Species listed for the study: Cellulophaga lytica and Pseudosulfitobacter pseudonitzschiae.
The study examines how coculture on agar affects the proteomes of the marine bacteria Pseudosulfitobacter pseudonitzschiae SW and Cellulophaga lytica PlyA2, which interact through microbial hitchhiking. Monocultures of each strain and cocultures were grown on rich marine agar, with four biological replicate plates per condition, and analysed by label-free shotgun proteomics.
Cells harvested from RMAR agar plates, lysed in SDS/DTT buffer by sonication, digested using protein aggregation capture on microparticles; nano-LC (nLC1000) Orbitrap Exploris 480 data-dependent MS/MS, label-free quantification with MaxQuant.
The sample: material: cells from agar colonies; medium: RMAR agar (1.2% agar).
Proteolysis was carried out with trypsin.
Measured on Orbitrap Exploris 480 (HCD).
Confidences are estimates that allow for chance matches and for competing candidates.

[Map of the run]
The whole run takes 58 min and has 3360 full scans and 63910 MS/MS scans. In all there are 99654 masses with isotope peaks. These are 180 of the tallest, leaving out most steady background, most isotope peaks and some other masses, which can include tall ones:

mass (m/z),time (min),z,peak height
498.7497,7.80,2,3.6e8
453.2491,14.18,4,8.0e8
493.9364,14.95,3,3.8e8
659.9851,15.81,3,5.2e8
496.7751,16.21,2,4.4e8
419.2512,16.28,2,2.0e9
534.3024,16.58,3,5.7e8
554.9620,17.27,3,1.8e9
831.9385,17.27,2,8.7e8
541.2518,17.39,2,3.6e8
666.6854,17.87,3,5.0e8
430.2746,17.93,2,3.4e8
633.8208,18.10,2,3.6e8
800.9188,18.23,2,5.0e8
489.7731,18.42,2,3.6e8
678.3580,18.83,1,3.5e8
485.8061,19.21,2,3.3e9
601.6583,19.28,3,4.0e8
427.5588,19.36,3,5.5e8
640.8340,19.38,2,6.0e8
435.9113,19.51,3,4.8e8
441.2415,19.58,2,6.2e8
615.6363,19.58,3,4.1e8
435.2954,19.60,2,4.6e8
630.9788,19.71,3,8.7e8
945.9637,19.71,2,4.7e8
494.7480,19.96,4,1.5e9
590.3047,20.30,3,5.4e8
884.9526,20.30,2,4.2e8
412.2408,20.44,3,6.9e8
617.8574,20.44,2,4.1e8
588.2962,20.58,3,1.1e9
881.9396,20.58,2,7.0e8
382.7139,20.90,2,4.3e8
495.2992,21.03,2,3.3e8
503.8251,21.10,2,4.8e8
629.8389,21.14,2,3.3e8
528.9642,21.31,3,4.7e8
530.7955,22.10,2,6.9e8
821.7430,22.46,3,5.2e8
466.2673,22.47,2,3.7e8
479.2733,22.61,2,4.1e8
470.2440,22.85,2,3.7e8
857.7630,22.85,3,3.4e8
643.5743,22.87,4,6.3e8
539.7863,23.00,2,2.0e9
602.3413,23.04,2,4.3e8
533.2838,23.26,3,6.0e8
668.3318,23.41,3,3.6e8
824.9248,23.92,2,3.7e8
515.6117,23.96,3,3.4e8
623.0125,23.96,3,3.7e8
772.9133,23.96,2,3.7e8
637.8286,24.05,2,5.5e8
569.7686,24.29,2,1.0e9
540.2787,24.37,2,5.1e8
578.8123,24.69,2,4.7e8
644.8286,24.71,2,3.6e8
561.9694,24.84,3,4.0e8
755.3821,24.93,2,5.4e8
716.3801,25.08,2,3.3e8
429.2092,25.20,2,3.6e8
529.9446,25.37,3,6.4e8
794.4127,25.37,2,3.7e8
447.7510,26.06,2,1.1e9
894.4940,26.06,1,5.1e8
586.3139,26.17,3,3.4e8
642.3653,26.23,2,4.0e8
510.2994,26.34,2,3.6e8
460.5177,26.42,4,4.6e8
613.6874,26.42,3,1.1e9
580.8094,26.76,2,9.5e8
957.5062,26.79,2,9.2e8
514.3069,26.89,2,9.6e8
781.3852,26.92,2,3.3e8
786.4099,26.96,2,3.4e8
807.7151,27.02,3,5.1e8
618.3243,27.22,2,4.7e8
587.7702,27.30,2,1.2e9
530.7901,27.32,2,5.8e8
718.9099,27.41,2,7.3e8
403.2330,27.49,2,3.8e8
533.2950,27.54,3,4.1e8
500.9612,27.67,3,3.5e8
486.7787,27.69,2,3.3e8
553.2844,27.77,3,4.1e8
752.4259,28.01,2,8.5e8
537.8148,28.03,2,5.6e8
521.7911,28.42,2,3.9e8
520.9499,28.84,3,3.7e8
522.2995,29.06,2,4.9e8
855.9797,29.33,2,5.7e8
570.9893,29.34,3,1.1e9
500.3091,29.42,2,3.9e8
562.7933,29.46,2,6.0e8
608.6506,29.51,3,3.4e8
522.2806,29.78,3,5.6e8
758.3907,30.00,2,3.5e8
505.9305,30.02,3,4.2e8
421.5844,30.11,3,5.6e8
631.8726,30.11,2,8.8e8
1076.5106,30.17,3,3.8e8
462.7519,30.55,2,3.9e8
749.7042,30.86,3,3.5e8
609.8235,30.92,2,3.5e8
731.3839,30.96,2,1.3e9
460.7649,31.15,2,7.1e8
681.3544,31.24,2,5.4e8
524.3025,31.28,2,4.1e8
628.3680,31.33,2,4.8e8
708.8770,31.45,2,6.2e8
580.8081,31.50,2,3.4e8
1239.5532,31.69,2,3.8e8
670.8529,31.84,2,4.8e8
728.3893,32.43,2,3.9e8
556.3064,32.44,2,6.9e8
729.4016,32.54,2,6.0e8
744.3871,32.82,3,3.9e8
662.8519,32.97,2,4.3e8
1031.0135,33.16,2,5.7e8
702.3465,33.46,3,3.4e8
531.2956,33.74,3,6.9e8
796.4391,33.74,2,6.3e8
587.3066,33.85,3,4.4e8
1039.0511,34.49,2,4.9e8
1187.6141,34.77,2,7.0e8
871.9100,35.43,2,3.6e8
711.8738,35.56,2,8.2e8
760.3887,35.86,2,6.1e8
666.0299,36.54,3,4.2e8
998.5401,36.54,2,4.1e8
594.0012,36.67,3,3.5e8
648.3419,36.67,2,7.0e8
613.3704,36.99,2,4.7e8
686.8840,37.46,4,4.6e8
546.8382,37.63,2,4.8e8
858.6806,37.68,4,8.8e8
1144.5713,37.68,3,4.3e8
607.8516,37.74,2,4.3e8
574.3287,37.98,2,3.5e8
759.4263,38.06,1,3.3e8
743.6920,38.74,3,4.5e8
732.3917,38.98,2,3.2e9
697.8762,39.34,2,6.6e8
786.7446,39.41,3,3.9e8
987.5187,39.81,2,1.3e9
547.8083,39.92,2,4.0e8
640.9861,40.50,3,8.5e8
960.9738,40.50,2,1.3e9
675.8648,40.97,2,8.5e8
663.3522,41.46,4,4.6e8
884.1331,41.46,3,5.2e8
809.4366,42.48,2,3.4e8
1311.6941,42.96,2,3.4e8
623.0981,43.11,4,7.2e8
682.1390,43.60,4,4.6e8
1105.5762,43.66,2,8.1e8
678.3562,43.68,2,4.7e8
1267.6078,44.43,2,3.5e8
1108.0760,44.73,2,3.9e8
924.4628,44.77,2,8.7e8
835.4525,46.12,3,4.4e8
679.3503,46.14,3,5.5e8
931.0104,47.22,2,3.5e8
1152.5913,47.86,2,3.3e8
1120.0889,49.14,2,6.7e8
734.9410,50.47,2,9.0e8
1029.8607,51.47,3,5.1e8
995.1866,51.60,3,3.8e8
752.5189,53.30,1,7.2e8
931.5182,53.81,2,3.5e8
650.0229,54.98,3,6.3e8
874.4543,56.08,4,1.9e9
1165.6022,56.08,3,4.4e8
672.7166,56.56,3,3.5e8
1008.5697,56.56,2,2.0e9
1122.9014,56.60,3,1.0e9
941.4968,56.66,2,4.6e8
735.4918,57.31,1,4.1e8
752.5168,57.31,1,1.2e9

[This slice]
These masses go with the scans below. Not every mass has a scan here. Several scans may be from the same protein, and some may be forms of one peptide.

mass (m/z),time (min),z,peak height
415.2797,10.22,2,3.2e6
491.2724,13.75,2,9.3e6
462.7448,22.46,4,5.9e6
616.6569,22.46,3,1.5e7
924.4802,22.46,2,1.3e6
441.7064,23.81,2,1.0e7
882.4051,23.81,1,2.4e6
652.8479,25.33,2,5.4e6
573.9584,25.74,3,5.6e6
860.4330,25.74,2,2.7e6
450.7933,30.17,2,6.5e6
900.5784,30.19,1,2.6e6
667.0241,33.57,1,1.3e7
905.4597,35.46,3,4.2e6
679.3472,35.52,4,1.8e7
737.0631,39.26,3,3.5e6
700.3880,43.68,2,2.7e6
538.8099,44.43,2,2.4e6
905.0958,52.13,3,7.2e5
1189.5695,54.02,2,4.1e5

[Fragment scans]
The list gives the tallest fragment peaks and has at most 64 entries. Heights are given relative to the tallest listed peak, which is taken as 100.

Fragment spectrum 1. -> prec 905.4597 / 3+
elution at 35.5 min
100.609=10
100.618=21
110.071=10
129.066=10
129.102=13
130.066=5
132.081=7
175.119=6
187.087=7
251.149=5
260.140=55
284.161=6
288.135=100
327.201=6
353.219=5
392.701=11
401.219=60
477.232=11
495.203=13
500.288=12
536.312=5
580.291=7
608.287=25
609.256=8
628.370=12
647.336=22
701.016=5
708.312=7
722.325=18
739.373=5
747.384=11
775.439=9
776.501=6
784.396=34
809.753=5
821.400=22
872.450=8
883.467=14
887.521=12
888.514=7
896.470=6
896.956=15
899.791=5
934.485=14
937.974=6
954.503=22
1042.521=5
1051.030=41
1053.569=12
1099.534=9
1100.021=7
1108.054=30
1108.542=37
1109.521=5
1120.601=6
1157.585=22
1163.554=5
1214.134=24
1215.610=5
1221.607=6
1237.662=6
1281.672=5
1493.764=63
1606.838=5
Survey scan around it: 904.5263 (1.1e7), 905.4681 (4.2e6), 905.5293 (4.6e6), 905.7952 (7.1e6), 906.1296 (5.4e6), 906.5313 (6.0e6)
Fragment ions: 110.071 is immonium H; 129.102 is y1-H2O; 130.066 is y2-NH3^2+; 187.087 is y3-NH3^2+; 251.149 is int(HI); 260.140 is a2; 288.135 is b2; 327.201 is int(LVN); 392.701 is y7^2+; 401.219 is b3; 477.232 is y4; 495.203 is int(PEMH); 500.288 is b4; 608.287 is int(PEMHI); 647.336 is y6; 747.384 is y14^2+; 784.396 is y7; 809.753 is y22^3+; 872.450 is y16^2+; 883.467 is y8; 899.791 is prec-NH3^3+; 937.974 is y17^2+; 954.503 is y9; 1042.521 is y19-NH3^2+; 1051.030 is y19^2+; 1053.569 is y10; 1099.534 is y20-NH3^2+; 1108.054 is y20^2+; 1108.542 is b9; 1157.585 is y21^2+; 1214.134 is y22^2+; 1221.607 is b10; 1281.672 is y12; 1493.764 is y14; 1606.838 is y15
Peptide: TWLVNPEMHIPDEVVAVHGISNEK
Reliability: firm
Not ruled out: nothing close

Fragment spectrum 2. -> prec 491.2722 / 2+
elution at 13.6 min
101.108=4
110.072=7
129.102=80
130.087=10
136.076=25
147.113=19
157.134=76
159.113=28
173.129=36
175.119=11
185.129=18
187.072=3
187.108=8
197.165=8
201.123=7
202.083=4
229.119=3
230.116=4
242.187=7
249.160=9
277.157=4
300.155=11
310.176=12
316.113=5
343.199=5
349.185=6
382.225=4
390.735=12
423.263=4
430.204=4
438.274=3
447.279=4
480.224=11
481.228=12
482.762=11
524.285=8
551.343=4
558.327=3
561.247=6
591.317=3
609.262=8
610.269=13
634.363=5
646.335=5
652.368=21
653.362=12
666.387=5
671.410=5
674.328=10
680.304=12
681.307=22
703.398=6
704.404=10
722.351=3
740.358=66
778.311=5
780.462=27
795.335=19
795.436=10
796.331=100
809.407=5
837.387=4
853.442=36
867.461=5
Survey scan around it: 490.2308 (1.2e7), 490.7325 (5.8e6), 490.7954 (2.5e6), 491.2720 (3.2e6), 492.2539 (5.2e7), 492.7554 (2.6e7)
Fragment ions: 101.108 is a1; 175.119 is y1; 242.187 is b2; 482.762 is prec-NH3^2+; 524.285 is y4; 722.351 is y6-H2O; 740.358 is y6; 853.442 is y7
Peptide: KLSEFTTR
Reliability: firm
Not ruled out: nothing close
Further peaks fit a co-eluting peptide: SLKTQLYK (2+, m/z 490.80): 147.113 is y1; 201.123 is b2; 310.176 is y2; 423.263 is y3; 558.327 is b5; 652.368 is y5; 671.410 is b6; 780.462 is y6

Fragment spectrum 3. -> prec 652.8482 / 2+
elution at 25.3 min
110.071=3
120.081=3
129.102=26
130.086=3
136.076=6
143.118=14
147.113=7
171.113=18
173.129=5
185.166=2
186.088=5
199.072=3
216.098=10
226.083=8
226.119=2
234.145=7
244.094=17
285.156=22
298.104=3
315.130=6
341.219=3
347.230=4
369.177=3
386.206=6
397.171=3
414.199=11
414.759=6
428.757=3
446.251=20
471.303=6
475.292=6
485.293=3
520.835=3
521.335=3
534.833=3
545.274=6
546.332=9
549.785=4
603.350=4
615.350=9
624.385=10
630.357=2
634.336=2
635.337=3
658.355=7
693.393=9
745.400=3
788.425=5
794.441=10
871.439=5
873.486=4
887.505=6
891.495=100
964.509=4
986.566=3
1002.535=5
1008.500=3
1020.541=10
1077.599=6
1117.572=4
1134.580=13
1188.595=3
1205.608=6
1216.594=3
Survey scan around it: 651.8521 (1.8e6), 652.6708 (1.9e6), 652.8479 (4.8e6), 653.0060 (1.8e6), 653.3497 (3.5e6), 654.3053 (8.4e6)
Fragment ions: 120.081 is immonium F; 129.102 is y1-H2O; 130.086 is y1-NH3; 143.118 is a2; 147.113 is y1; 171.113 is b2; 186.088 is int(AN); 216.098 is int(NE-CO); 226.083 is int(NE-H2O); 234.145 is y2; 244.094 is int(NE); 285.156 is b3; 315.130 is int(ANE); 347.230 is y3; 386.206 is a4; 397.171 is b4-NH3; 414.199 is b4; 446.251 is y8^2+; 475.292 is y4; 545.274 is int(PTFAQ); 658.355 is int(PTFAQL); 693.393 is y6; 794.441 is y7; 873.486 is y8-H2O; 891.495 is y8; 1002.535 is y9-H2O; 1020.541 is y9; 1134.580 is y10; 1188.595 is y11-NH3; 1205.608 is y11
Peptide: VANEPTFAQLSK
Reliability: firm
Not ruled out: nothing close

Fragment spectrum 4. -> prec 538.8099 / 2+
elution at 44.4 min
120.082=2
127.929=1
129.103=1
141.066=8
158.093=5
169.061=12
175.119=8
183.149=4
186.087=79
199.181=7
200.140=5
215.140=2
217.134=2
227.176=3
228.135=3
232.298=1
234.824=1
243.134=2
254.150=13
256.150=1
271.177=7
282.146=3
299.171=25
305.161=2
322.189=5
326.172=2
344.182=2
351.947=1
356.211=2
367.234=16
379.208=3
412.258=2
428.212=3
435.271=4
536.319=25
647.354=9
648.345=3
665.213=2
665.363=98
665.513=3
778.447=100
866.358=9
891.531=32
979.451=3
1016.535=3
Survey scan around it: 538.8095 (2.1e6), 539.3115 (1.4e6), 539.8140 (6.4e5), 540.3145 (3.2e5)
Fragment ions: 120.082 is immonium F; 158.093 is a2; 169.061 is b2-NH3; 175.119 is y1; 186.087 is b2; 199.181 is int(II-CO); 200.140 is int(NI-CO); 215.140 is int(TL); 227.176 is int(II); 228.135 is int(NI); 243.134 is int(IE); 271.177 is a3; 282.146 is b3-NH3; 299.171 is b3; 305.161 is y2-NH3; 322.189 is y2; 326.172 is int(IET-H2O); 344.182 is int(IET); 412.258 is b4; 435.271 is y3; 536.319 is y4; 647.354 is y5-H2O; 665.363 is y5; 778.447 is y6; 891.531 is y7
Peptide: ANIIETLFR
Reliability: firm
Not ruled out: nothing close

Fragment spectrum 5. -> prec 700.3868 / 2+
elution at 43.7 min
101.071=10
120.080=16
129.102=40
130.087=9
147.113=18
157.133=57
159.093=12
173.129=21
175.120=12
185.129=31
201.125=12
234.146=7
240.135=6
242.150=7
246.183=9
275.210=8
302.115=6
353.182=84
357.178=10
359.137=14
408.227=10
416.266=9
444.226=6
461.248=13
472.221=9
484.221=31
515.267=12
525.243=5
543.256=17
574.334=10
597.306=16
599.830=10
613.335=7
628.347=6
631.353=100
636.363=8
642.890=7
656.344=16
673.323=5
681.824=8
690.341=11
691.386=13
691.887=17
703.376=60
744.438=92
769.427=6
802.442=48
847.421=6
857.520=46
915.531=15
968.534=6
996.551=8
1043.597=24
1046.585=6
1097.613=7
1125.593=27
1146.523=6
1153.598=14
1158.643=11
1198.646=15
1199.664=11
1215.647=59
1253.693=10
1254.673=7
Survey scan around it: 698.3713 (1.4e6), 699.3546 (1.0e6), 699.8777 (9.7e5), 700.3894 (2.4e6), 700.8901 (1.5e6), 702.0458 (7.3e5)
Fragment ions: 157.133 is a2; 159.093 is immonium W; 175.120 is y1; 185.129 is b2; 242.150 is b3; 302.115 is int(DW); 357.178 is b4; 359.137 is int(GDW); 444.226 is y4-NH3; 461.248 is y4; 472.221 is int(IGDW); 525.243 is b5-H2O; 543.256 is b5; 574.334 is y5; 613.335 is y6-H2O; 628.347 is a6; 631.353 is y6; 656.344 is b6; 691.386 is prec-H2O^2+; 691.887 is prec-NH3^2+; 744.438 is y7; 769.427 is b7; 857.520 is y8; 1043.597 is y9; 1158.643 is y10; 1215.647 is y11
Peptide: AIGDWLLGINATR
Reliability: firm
Not ruled out: nothing close

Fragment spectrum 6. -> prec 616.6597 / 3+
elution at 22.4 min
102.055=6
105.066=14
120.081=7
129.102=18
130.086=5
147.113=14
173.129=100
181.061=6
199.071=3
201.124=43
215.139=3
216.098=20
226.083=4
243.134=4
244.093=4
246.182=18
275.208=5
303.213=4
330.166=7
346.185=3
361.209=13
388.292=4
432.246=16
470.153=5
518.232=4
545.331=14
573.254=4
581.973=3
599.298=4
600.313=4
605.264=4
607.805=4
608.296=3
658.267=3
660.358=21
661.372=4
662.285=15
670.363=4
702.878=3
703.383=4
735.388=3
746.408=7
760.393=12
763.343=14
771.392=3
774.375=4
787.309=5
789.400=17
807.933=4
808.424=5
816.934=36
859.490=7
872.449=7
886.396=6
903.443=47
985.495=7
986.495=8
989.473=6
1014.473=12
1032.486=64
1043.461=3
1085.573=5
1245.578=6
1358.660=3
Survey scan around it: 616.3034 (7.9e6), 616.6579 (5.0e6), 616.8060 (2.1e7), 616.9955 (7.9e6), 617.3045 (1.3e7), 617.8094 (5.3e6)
Fragment ions: 102.055 is immonium E; 129.102 is y1-H2O; 130.086 is y1-NH3; 147.113 is y1; 199.071 is b2-NH3; 216.098 is b2; 275.208 is y2; 388.292 is y3; 600.313 is b5; 702.878 is y11^2+; 703.383 is y11^2+ isotope; 746.408 is y6; 760.393 is y12^2+; 807.933 is y13-H2O^2+; 808.424 is y13-NH3^2+; 816.934 is y13^2+; 859.490 is y7; 872.449 is y14-NH3^2+; 989.473 is b8
Peptide: SQLDRYPELENDIKK
Reliability: good
Not ruled out: nothing close
Further peaks fit a co-eluting peptide: SLENEDLADVK (2+, m/z 616.81): 201.124 is b2; 246.182 is y2; 330.166 is b3; 361.209 is y3; 432.246 is y4; 545.331 is y5; 573.254 is b5; 660.358 is y6; 789.400 is y7; 903.443 is y8; 1032.486 is y9

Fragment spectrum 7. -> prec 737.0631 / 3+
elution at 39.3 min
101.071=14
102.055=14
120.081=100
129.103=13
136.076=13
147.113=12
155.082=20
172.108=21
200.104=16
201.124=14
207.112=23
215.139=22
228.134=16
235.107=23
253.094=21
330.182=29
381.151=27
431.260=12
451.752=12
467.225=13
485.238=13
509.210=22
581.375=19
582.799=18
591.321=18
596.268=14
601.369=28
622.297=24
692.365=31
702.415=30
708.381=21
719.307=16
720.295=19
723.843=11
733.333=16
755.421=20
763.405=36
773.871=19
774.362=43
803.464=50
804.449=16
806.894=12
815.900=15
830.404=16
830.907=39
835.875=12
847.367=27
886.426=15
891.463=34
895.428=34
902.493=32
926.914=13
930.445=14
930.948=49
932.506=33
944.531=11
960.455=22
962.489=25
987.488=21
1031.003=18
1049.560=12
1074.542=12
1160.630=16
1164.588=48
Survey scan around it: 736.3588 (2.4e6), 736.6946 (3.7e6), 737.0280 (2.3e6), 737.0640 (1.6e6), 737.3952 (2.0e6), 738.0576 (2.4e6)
Fragment ions: 102.055 is immonium E; 120.081 is immonium F; 129.103 is y1-H2O; 147.113 is y1; 201.124 is y2-NH3; 215.139 is b2; 431.260 is y4; 451.752 is b7^2+; 581.375 is b5; 582.799 is b9^2+; 601.369 is y6; 702.415 is y7; 755.421 is b6; 803.464 is y8; 902.493 is b7; 932.506 is y9; 1049.560 is b8; 1164.588 is b9
Peptide: LTRPIC[+71.0371]FFDLETTGINVAK
Reliability: good
Not ruled out: nothing close

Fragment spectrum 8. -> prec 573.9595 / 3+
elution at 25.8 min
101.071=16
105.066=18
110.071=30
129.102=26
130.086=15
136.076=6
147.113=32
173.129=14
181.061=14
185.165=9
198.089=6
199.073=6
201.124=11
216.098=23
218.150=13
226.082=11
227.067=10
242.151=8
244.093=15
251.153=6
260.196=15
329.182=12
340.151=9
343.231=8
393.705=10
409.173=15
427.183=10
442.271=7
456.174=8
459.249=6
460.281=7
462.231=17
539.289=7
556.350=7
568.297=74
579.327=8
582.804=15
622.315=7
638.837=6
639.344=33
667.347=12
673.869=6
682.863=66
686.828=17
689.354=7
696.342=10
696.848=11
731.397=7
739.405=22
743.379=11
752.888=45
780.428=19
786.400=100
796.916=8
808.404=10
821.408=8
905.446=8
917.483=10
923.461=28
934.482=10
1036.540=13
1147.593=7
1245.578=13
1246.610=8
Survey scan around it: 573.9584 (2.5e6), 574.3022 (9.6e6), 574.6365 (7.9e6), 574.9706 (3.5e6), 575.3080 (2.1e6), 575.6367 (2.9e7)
Against scan 6, this peptide measures about 128.10 Da lighter. Recurring here: scan 6's b2 and y1. Moved by the same mass, divided by the ion's charge: that scan's y3 to 260.196 (y2 here), y7 to 731.397 (y6 here), y11^2+ to 638.837 (y10^2+ here), y12^2+ to 696.342 (y11^2+ here), y13^2+ to 752.888 (y12^2+ here).
Fragment ions: 101.071 is immonium Q; 129.102 is y1-H2O; 130.086 is y1-NH3; 136.076 is immonium Y; 147.113 is y1; 198.089 is b2-H2O; 199.073 is b2-NH3; 216.098 is b2; 260.196 is y2; 329.182 is b3; 427.183 is b4-NH3; 638.837 is y10^2+; 696.342 is y11^2+; 696.848 is y11^2+ isotope; 731.397 is y6; 752.888 is y12^2+; 808.404 is y13-NH3^2+
Peptide: SQLDRYPELENDIK
Reliability: good
Not ruled out: nothing close

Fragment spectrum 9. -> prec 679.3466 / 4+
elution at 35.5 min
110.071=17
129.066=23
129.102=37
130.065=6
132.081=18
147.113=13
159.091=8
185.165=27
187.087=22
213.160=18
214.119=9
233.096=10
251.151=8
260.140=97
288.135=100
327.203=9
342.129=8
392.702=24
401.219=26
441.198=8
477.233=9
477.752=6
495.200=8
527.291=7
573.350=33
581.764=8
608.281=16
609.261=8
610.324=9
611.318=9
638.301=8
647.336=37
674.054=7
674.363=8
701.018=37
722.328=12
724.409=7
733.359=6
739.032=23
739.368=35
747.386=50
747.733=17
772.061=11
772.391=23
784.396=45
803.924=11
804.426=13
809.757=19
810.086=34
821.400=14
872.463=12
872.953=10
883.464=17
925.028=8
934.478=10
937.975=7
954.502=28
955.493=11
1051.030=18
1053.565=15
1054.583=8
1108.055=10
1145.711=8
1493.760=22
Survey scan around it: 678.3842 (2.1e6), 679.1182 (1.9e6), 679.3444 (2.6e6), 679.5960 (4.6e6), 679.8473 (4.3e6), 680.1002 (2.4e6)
The same neutral mass as scan 1, in a different charge state and at about the same time. Recurring here: scan 1's y10, y14, y14^2+, y16^2+, y17^2+, y19^2+, y20^2+ and y22^3+.
Fragment ions: 110.071 is immonium H; 129.102 is y1-H2O; 147.113 is y1; 159.091 is immonium W; 185.165 is int(LV-CO); 187.087 is y3-NH3^2+; 213.160 is int(LV); 214.119 is int(VN); 251.151 is int(HI); 260.140 is a2; 288.135 is b2; 327.203 is int(LVN); 342.129 is int(PDE); 392.702 is y7^2+; 401.219 is b3; 441.198 is int(PDEV); 477.233 is y4; 477.752 is y9^2+; 495.200 is int(PEMH); 527.291 is y10^2+; 647.336 is y6; 701.018 is y19^3+; 739.032 is y20^3+; 739.368 is y20^3+ isotope; 747.386 is y14^2+; 772.061 is y21^3+; 772.391 is y21^3+ isotope; 784.396 is y7; 803.924 is y15^2+; 804.426 is y15^2+ isotope; 809.757 is y22^3+; 810.086 is y22^3+ isotope; 872.463 is y16^2+; 883.464 is y8; 937.975 is y17^2+; 954.502 is y9; 1051.030 is y19^2+; 1053.565 is y10; 1108.055 is y20^2+; 1493.760 is y14
Peptide: TWLVNPEMHIPDEVVAVHGISNEK
Reliability: firm
Not ruled out: nothing close

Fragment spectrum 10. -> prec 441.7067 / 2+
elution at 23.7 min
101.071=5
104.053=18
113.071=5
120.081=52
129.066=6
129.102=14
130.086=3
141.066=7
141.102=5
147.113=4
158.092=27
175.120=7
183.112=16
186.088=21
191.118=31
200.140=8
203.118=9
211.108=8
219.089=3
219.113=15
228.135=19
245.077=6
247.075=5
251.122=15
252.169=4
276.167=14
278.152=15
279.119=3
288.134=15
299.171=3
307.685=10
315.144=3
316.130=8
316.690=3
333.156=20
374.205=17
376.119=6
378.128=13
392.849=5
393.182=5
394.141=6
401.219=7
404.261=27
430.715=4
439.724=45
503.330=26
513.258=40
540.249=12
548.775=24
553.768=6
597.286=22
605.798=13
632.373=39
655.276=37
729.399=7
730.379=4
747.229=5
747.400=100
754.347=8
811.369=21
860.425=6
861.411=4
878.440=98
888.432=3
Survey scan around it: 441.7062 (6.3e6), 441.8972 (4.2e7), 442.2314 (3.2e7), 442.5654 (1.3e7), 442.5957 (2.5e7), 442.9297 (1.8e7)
Fragment ions: 101.071 is a2; 104.053 is immonium M; 120.081 is immonium F; 129.066 is b2; 129.102 is y1-H2O; 130.086 is y1-NH3; 147.113 is y1; 200.140 is a3; 228.135 is b3; 278.152 is y2; 378.128 is int(DFD); 393.182 is y3; 394.141 is int(FDM); 540.249 is y4; 655.276 is y5; 754.347 is y6; 811.369 is y7
Peptide: AGVDFDMK
Reliability: firm
Not ruled out: nothing close
Further peaks fit a co-eluting peptide: INAFMDEVKTR (3+, m/z 441.90): 175.120 is y1; 276.167 is y2; 299.171 is b3; 404.261 is y3; 503.330 is y4; 632.373 is y5; 747.400 is y6; 878.440 is y7

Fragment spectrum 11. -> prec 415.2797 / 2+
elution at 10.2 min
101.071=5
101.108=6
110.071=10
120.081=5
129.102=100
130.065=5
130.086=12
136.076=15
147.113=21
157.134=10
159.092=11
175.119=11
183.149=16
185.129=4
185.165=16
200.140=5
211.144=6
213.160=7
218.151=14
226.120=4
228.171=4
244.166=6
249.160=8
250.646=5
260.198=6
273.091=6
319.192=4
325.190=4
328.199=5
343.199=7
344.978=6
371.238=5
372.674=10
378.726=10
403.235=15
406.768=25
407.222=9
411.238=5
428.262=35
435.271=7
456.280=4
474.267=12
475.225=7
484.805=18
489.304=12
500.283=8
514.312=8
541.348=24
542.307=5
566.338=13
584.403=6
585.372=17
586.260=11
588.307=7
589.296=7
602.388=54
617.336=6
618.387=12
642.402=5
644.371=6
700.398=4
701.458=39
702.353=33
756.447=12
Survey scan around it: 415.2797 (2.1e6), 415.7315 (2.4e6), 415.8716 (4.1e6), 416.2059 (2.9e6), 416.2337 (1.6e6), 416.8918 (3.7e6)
Fragment ions: 101.071 is immonium Q; 101.108 is a1; 129.102 is y1-H2O; 130.086 is y1-NH3; 147.113 is y1; 211.144 is b2-NH3; 228.171 is b2; 260.198 is y2; 325.190 is int(LTQ-H2O); 343.199 is int(LTQ); 406.768 is prec-NH3^2+; 456.280 is int(LTQI); 489.304 is y4; 602.388 is y5; 701.458 is y6
Peptide: KVLTQIK
Reliability: firm
Not ruled out: nothing close

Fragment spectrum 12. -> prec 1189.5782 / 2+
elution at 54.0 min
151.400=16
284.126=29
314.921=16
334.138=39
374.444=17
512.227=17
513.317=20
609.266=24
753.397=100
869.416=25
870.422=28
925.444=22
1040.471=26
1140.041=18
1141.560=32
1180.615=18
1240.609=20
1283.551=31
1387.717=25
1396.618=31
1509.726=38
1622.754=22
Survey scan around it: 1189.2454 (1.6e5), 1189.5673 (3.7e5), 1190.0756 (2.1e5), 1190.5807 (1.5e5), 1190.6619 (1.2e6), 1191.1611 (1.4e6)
Fragment ions: 284.126 is int(DPA); 334.138 is b3; 609.266 is b6; 753.397 is y7; 869.416 is b8; 925.444 is y9; 1040.471 is y10; 1283.551 is y12; 1396.618 is y13; 1509.726 is y14
Peptide: FADFAGFIIIDQDGDPAFSFGK
Reliability: good
Not ruled out: nothing close

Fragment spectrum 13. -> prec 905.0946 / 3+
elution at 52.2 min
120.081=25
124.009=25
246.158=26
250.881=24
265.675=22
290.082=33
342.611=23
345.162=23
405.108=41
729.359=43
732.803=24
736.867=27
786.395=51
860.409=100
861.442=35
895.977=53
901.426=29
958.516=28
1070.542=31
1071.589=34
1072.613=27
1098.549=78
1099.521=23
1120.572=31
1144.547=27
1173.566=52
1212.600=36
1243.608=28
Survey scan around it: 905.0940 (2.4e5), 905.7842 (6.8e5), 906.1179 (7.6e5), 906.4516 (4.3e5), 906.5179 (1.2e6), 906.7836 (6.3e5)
Fragment ions: 120.081 is immonium F; 290.082 is b2; 405.108 is b3; 861.442 is y7; 1071.589 is y9; 1098.549 is y19^2+; 1212.600 is y21^2+
Peptide: DC[+71.0371]DLGGYNSDRFDIPLLAEEMLR
Reliability: tentative
Not ruled out: nothing close
Further peaks fit a co-eluting peptide: NMVTGAAQMDGAILVVAATDGPMPQTR (3+, m/z 905.78): 345.162 is b3; 786.395 is y7; 901.426 is y8; 1144.547 is y11; 1243.608 is y12

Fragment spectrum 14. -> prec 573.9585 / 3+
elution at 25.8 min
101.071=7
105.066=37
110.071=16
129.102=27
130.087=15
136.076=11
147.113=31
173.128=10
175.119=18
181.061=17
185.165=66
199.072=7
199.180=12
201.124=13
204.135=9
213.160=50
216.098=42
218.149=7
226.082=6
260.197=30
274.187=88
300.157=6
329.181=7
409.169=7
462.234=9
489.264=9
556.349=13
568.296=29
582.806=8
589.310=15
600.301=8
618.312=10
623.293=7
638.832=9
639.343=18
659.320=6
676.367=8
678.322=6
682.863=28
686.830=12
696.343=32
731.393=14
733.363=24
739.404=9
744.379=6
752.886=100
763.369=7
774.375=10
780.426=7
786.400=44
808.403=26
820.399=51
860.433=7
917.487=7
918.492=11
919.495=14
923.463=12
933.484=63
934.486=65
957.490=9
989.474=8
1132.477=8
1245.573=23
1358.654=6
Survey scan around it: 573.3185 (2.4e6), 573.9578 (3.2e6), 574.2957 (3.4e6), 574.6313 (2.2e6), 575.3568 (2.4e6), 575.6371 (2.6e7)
The same precursor as scan 8 and at about the same time. Shared peaks include scan 8's b2, b3, y1, y2, y6, y10^2+, y11^2+ and y12^2+.
Fragment ions: 101.071 is immonium Q; 129.102 is y1-H2O; 130.087 is y1-NH3; 136.076 is immonium Y; 147.113 is y1; 199.072 is b2-NH3; 216.098 is b2; 260.197 is y2; 329.181 is b3; 489.264 is y4; 618.312 is y5; 638.832 is y10^2+; 696.343 is y11^2+; 731.393 is y6; 744.379 is y12-NH3^2+; 752.886 is y12^2+; 763.369 is b6; 808.403 is y13-NH3^2+; 860.433 is b7; 957.490 is y8; 989.474 is b8
Peptide: SQLDRYPELENDIK
Reliability: firm
Not ruled out: nothing close

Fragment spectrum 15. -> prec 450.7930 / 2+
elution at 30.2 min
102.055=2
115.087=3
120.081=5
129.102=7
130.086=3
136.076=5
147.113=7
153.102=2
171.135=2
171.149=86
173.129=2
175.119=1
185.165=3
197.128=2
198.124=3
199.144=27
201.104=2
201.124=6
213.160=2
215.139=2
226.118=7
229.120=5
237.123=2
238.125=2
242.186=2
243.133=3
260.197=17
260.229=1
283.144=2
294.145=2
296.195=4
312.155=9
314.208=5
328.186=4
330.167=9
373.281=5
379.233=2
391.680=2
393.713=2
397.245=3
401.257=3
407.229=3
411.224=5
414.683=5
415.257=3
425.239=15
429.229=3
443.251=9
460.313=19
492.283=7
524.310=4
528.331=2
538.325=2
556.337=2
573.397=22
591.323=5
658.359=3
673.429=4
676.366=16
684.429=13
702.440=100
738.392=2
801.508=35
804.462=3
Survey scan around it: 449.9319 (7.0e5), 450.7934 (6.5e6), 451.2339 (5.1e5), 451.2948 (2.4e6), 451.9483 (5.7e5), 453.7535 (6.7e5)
Fragment ions: 102.055 is immonium E; 129.102 is y1-H2O; 130.086 is y1-NH3; 147.113 is y1; 171.149 is a2; 173.129 is int(IS-CO); 199.144 is b2; 201.124 is int(IS); 215.139 is int(EI-CO); 229.120 is int(VE); 242.186 is y2-H2O; 243.133 is int(EI); 260.197 is y2; 296.195 is int(ISI-H2O); 312.155 is int(EIS-H2O); 314.208 is int(ISI); 328.186 is b3; 330.167 is int(EIS); 373.281 is y3; 401.257 is y7^2+; 443.251 is int(EISI); 460.313 is y4; 573.397 is y5; 684.429 is y6-H2O; 702.440 is y6; 801.508 is y7
Peptide: VVEISILK
Reliability: firm
Not ruled out: nothing close

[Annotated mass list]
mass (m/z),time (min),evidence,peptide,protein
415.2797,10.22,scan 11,KVLTQIK,Exonuclease RNase T and DNA polymerase III (F0R9Z2)
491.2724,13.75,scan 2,KLSEFTTR,Exonuclease RNase T and DNA polymerase III (F0R9Z2)
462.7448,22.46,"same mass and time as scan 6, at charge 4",SQLDRYPELENDIKK,Exonuclease RNase T and DNA polymerase III (F0R9Z2)
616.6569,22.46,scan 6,SQLDRYPELENDIKK,Exonuclease RNase T and DNA polymerase III (F0R9Z2)
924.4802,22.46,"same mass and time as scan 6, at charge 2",SQLDRYPELENDIKK,Exonuclease RNase T and DNA polymerase III (F0R9Z2)
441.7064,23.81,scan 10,AGVDFDMK,Exonuclease RNase T and DNA polymerase III (F0R9Z2)
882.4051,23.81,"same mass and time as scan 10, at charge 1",AGVDFDMK,Exonuclease RNase T and DNA polymerase III (F0R9Z2)
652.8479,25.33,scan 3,VANEPTFAQLSK,Exonuclease RNase T and DNA polymerase III (F0R9Z2)
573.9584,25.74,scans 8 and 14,SQLDRYPELENDIK,Exonuclease RNase T and DNA polymerase III (F0R9Z2)
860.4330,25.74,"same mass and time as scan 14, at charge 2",SQLDRYPELENDIK,Exonuclease RNase T and DNA polymerase III (F0R9Z2)
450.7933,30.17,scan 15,VVEISILK,Exonuclease RNase T and DNA polymerase III (F0R9Z2)
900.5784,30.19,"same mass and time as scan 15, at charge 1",VVEISILK,Exonuclease RNase T and DNA polymerase III (F0R9Z2)
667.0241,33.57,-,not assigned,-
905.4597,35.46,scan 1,TWLVNPEMHIPDEVVAVHGISNEK,Exonuclease RNase T and DNA polymerase III (F0R9Z2)
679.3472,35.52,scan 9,TWLVNPEMHIPDEVVAVHGISNEK,Exonuclease RNase T and DNA polymerase III (F0R9Z2)
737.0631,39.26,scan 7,LTRPIC[+71.0371]FFDLETTGINVAK,Exonuclease RNase T and DNA polymerase III (F0R9Z2)
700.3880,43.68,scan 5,AIGDWLLGINATR,DNA topoisomerase (F0RDM6)
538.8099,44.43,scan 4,ANIIETLFR,DNA topoisomerase (F0RDM6)
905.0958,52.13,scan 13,DC[+71.0371]DLGGYNSDRFDIPLLAEEMLR (uncertain),"Exonuclease RNase T and DNA polymerase III (F0R9Z2), if the peptide is right"
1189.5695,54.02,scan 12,FADFAGFIIIDQDGDPAFSFGK,Exonuclease RNase T and DNA polymerase III (F0R9Z2)

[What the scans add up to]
- Scans 1, 2, 3, 6, 7, 8, 9, 10, 11, 12, 14 and 15: 10 peptides of Exonuclease RNase T and DNA polymerase III (Celly_0486, F0R9Z2). These scans cover residues 5-23, 26-33, 44-79, 110-117, 167-188, 191-212 and 243-249 of its 258 residues. Scan 13 may belong here too.
- Scans 4 and 5: 2 peptides of DNA topoisomerase (Celly_0943, F0RDM6). These scans cover residues 162-174 and 502-510 of its 766 residues.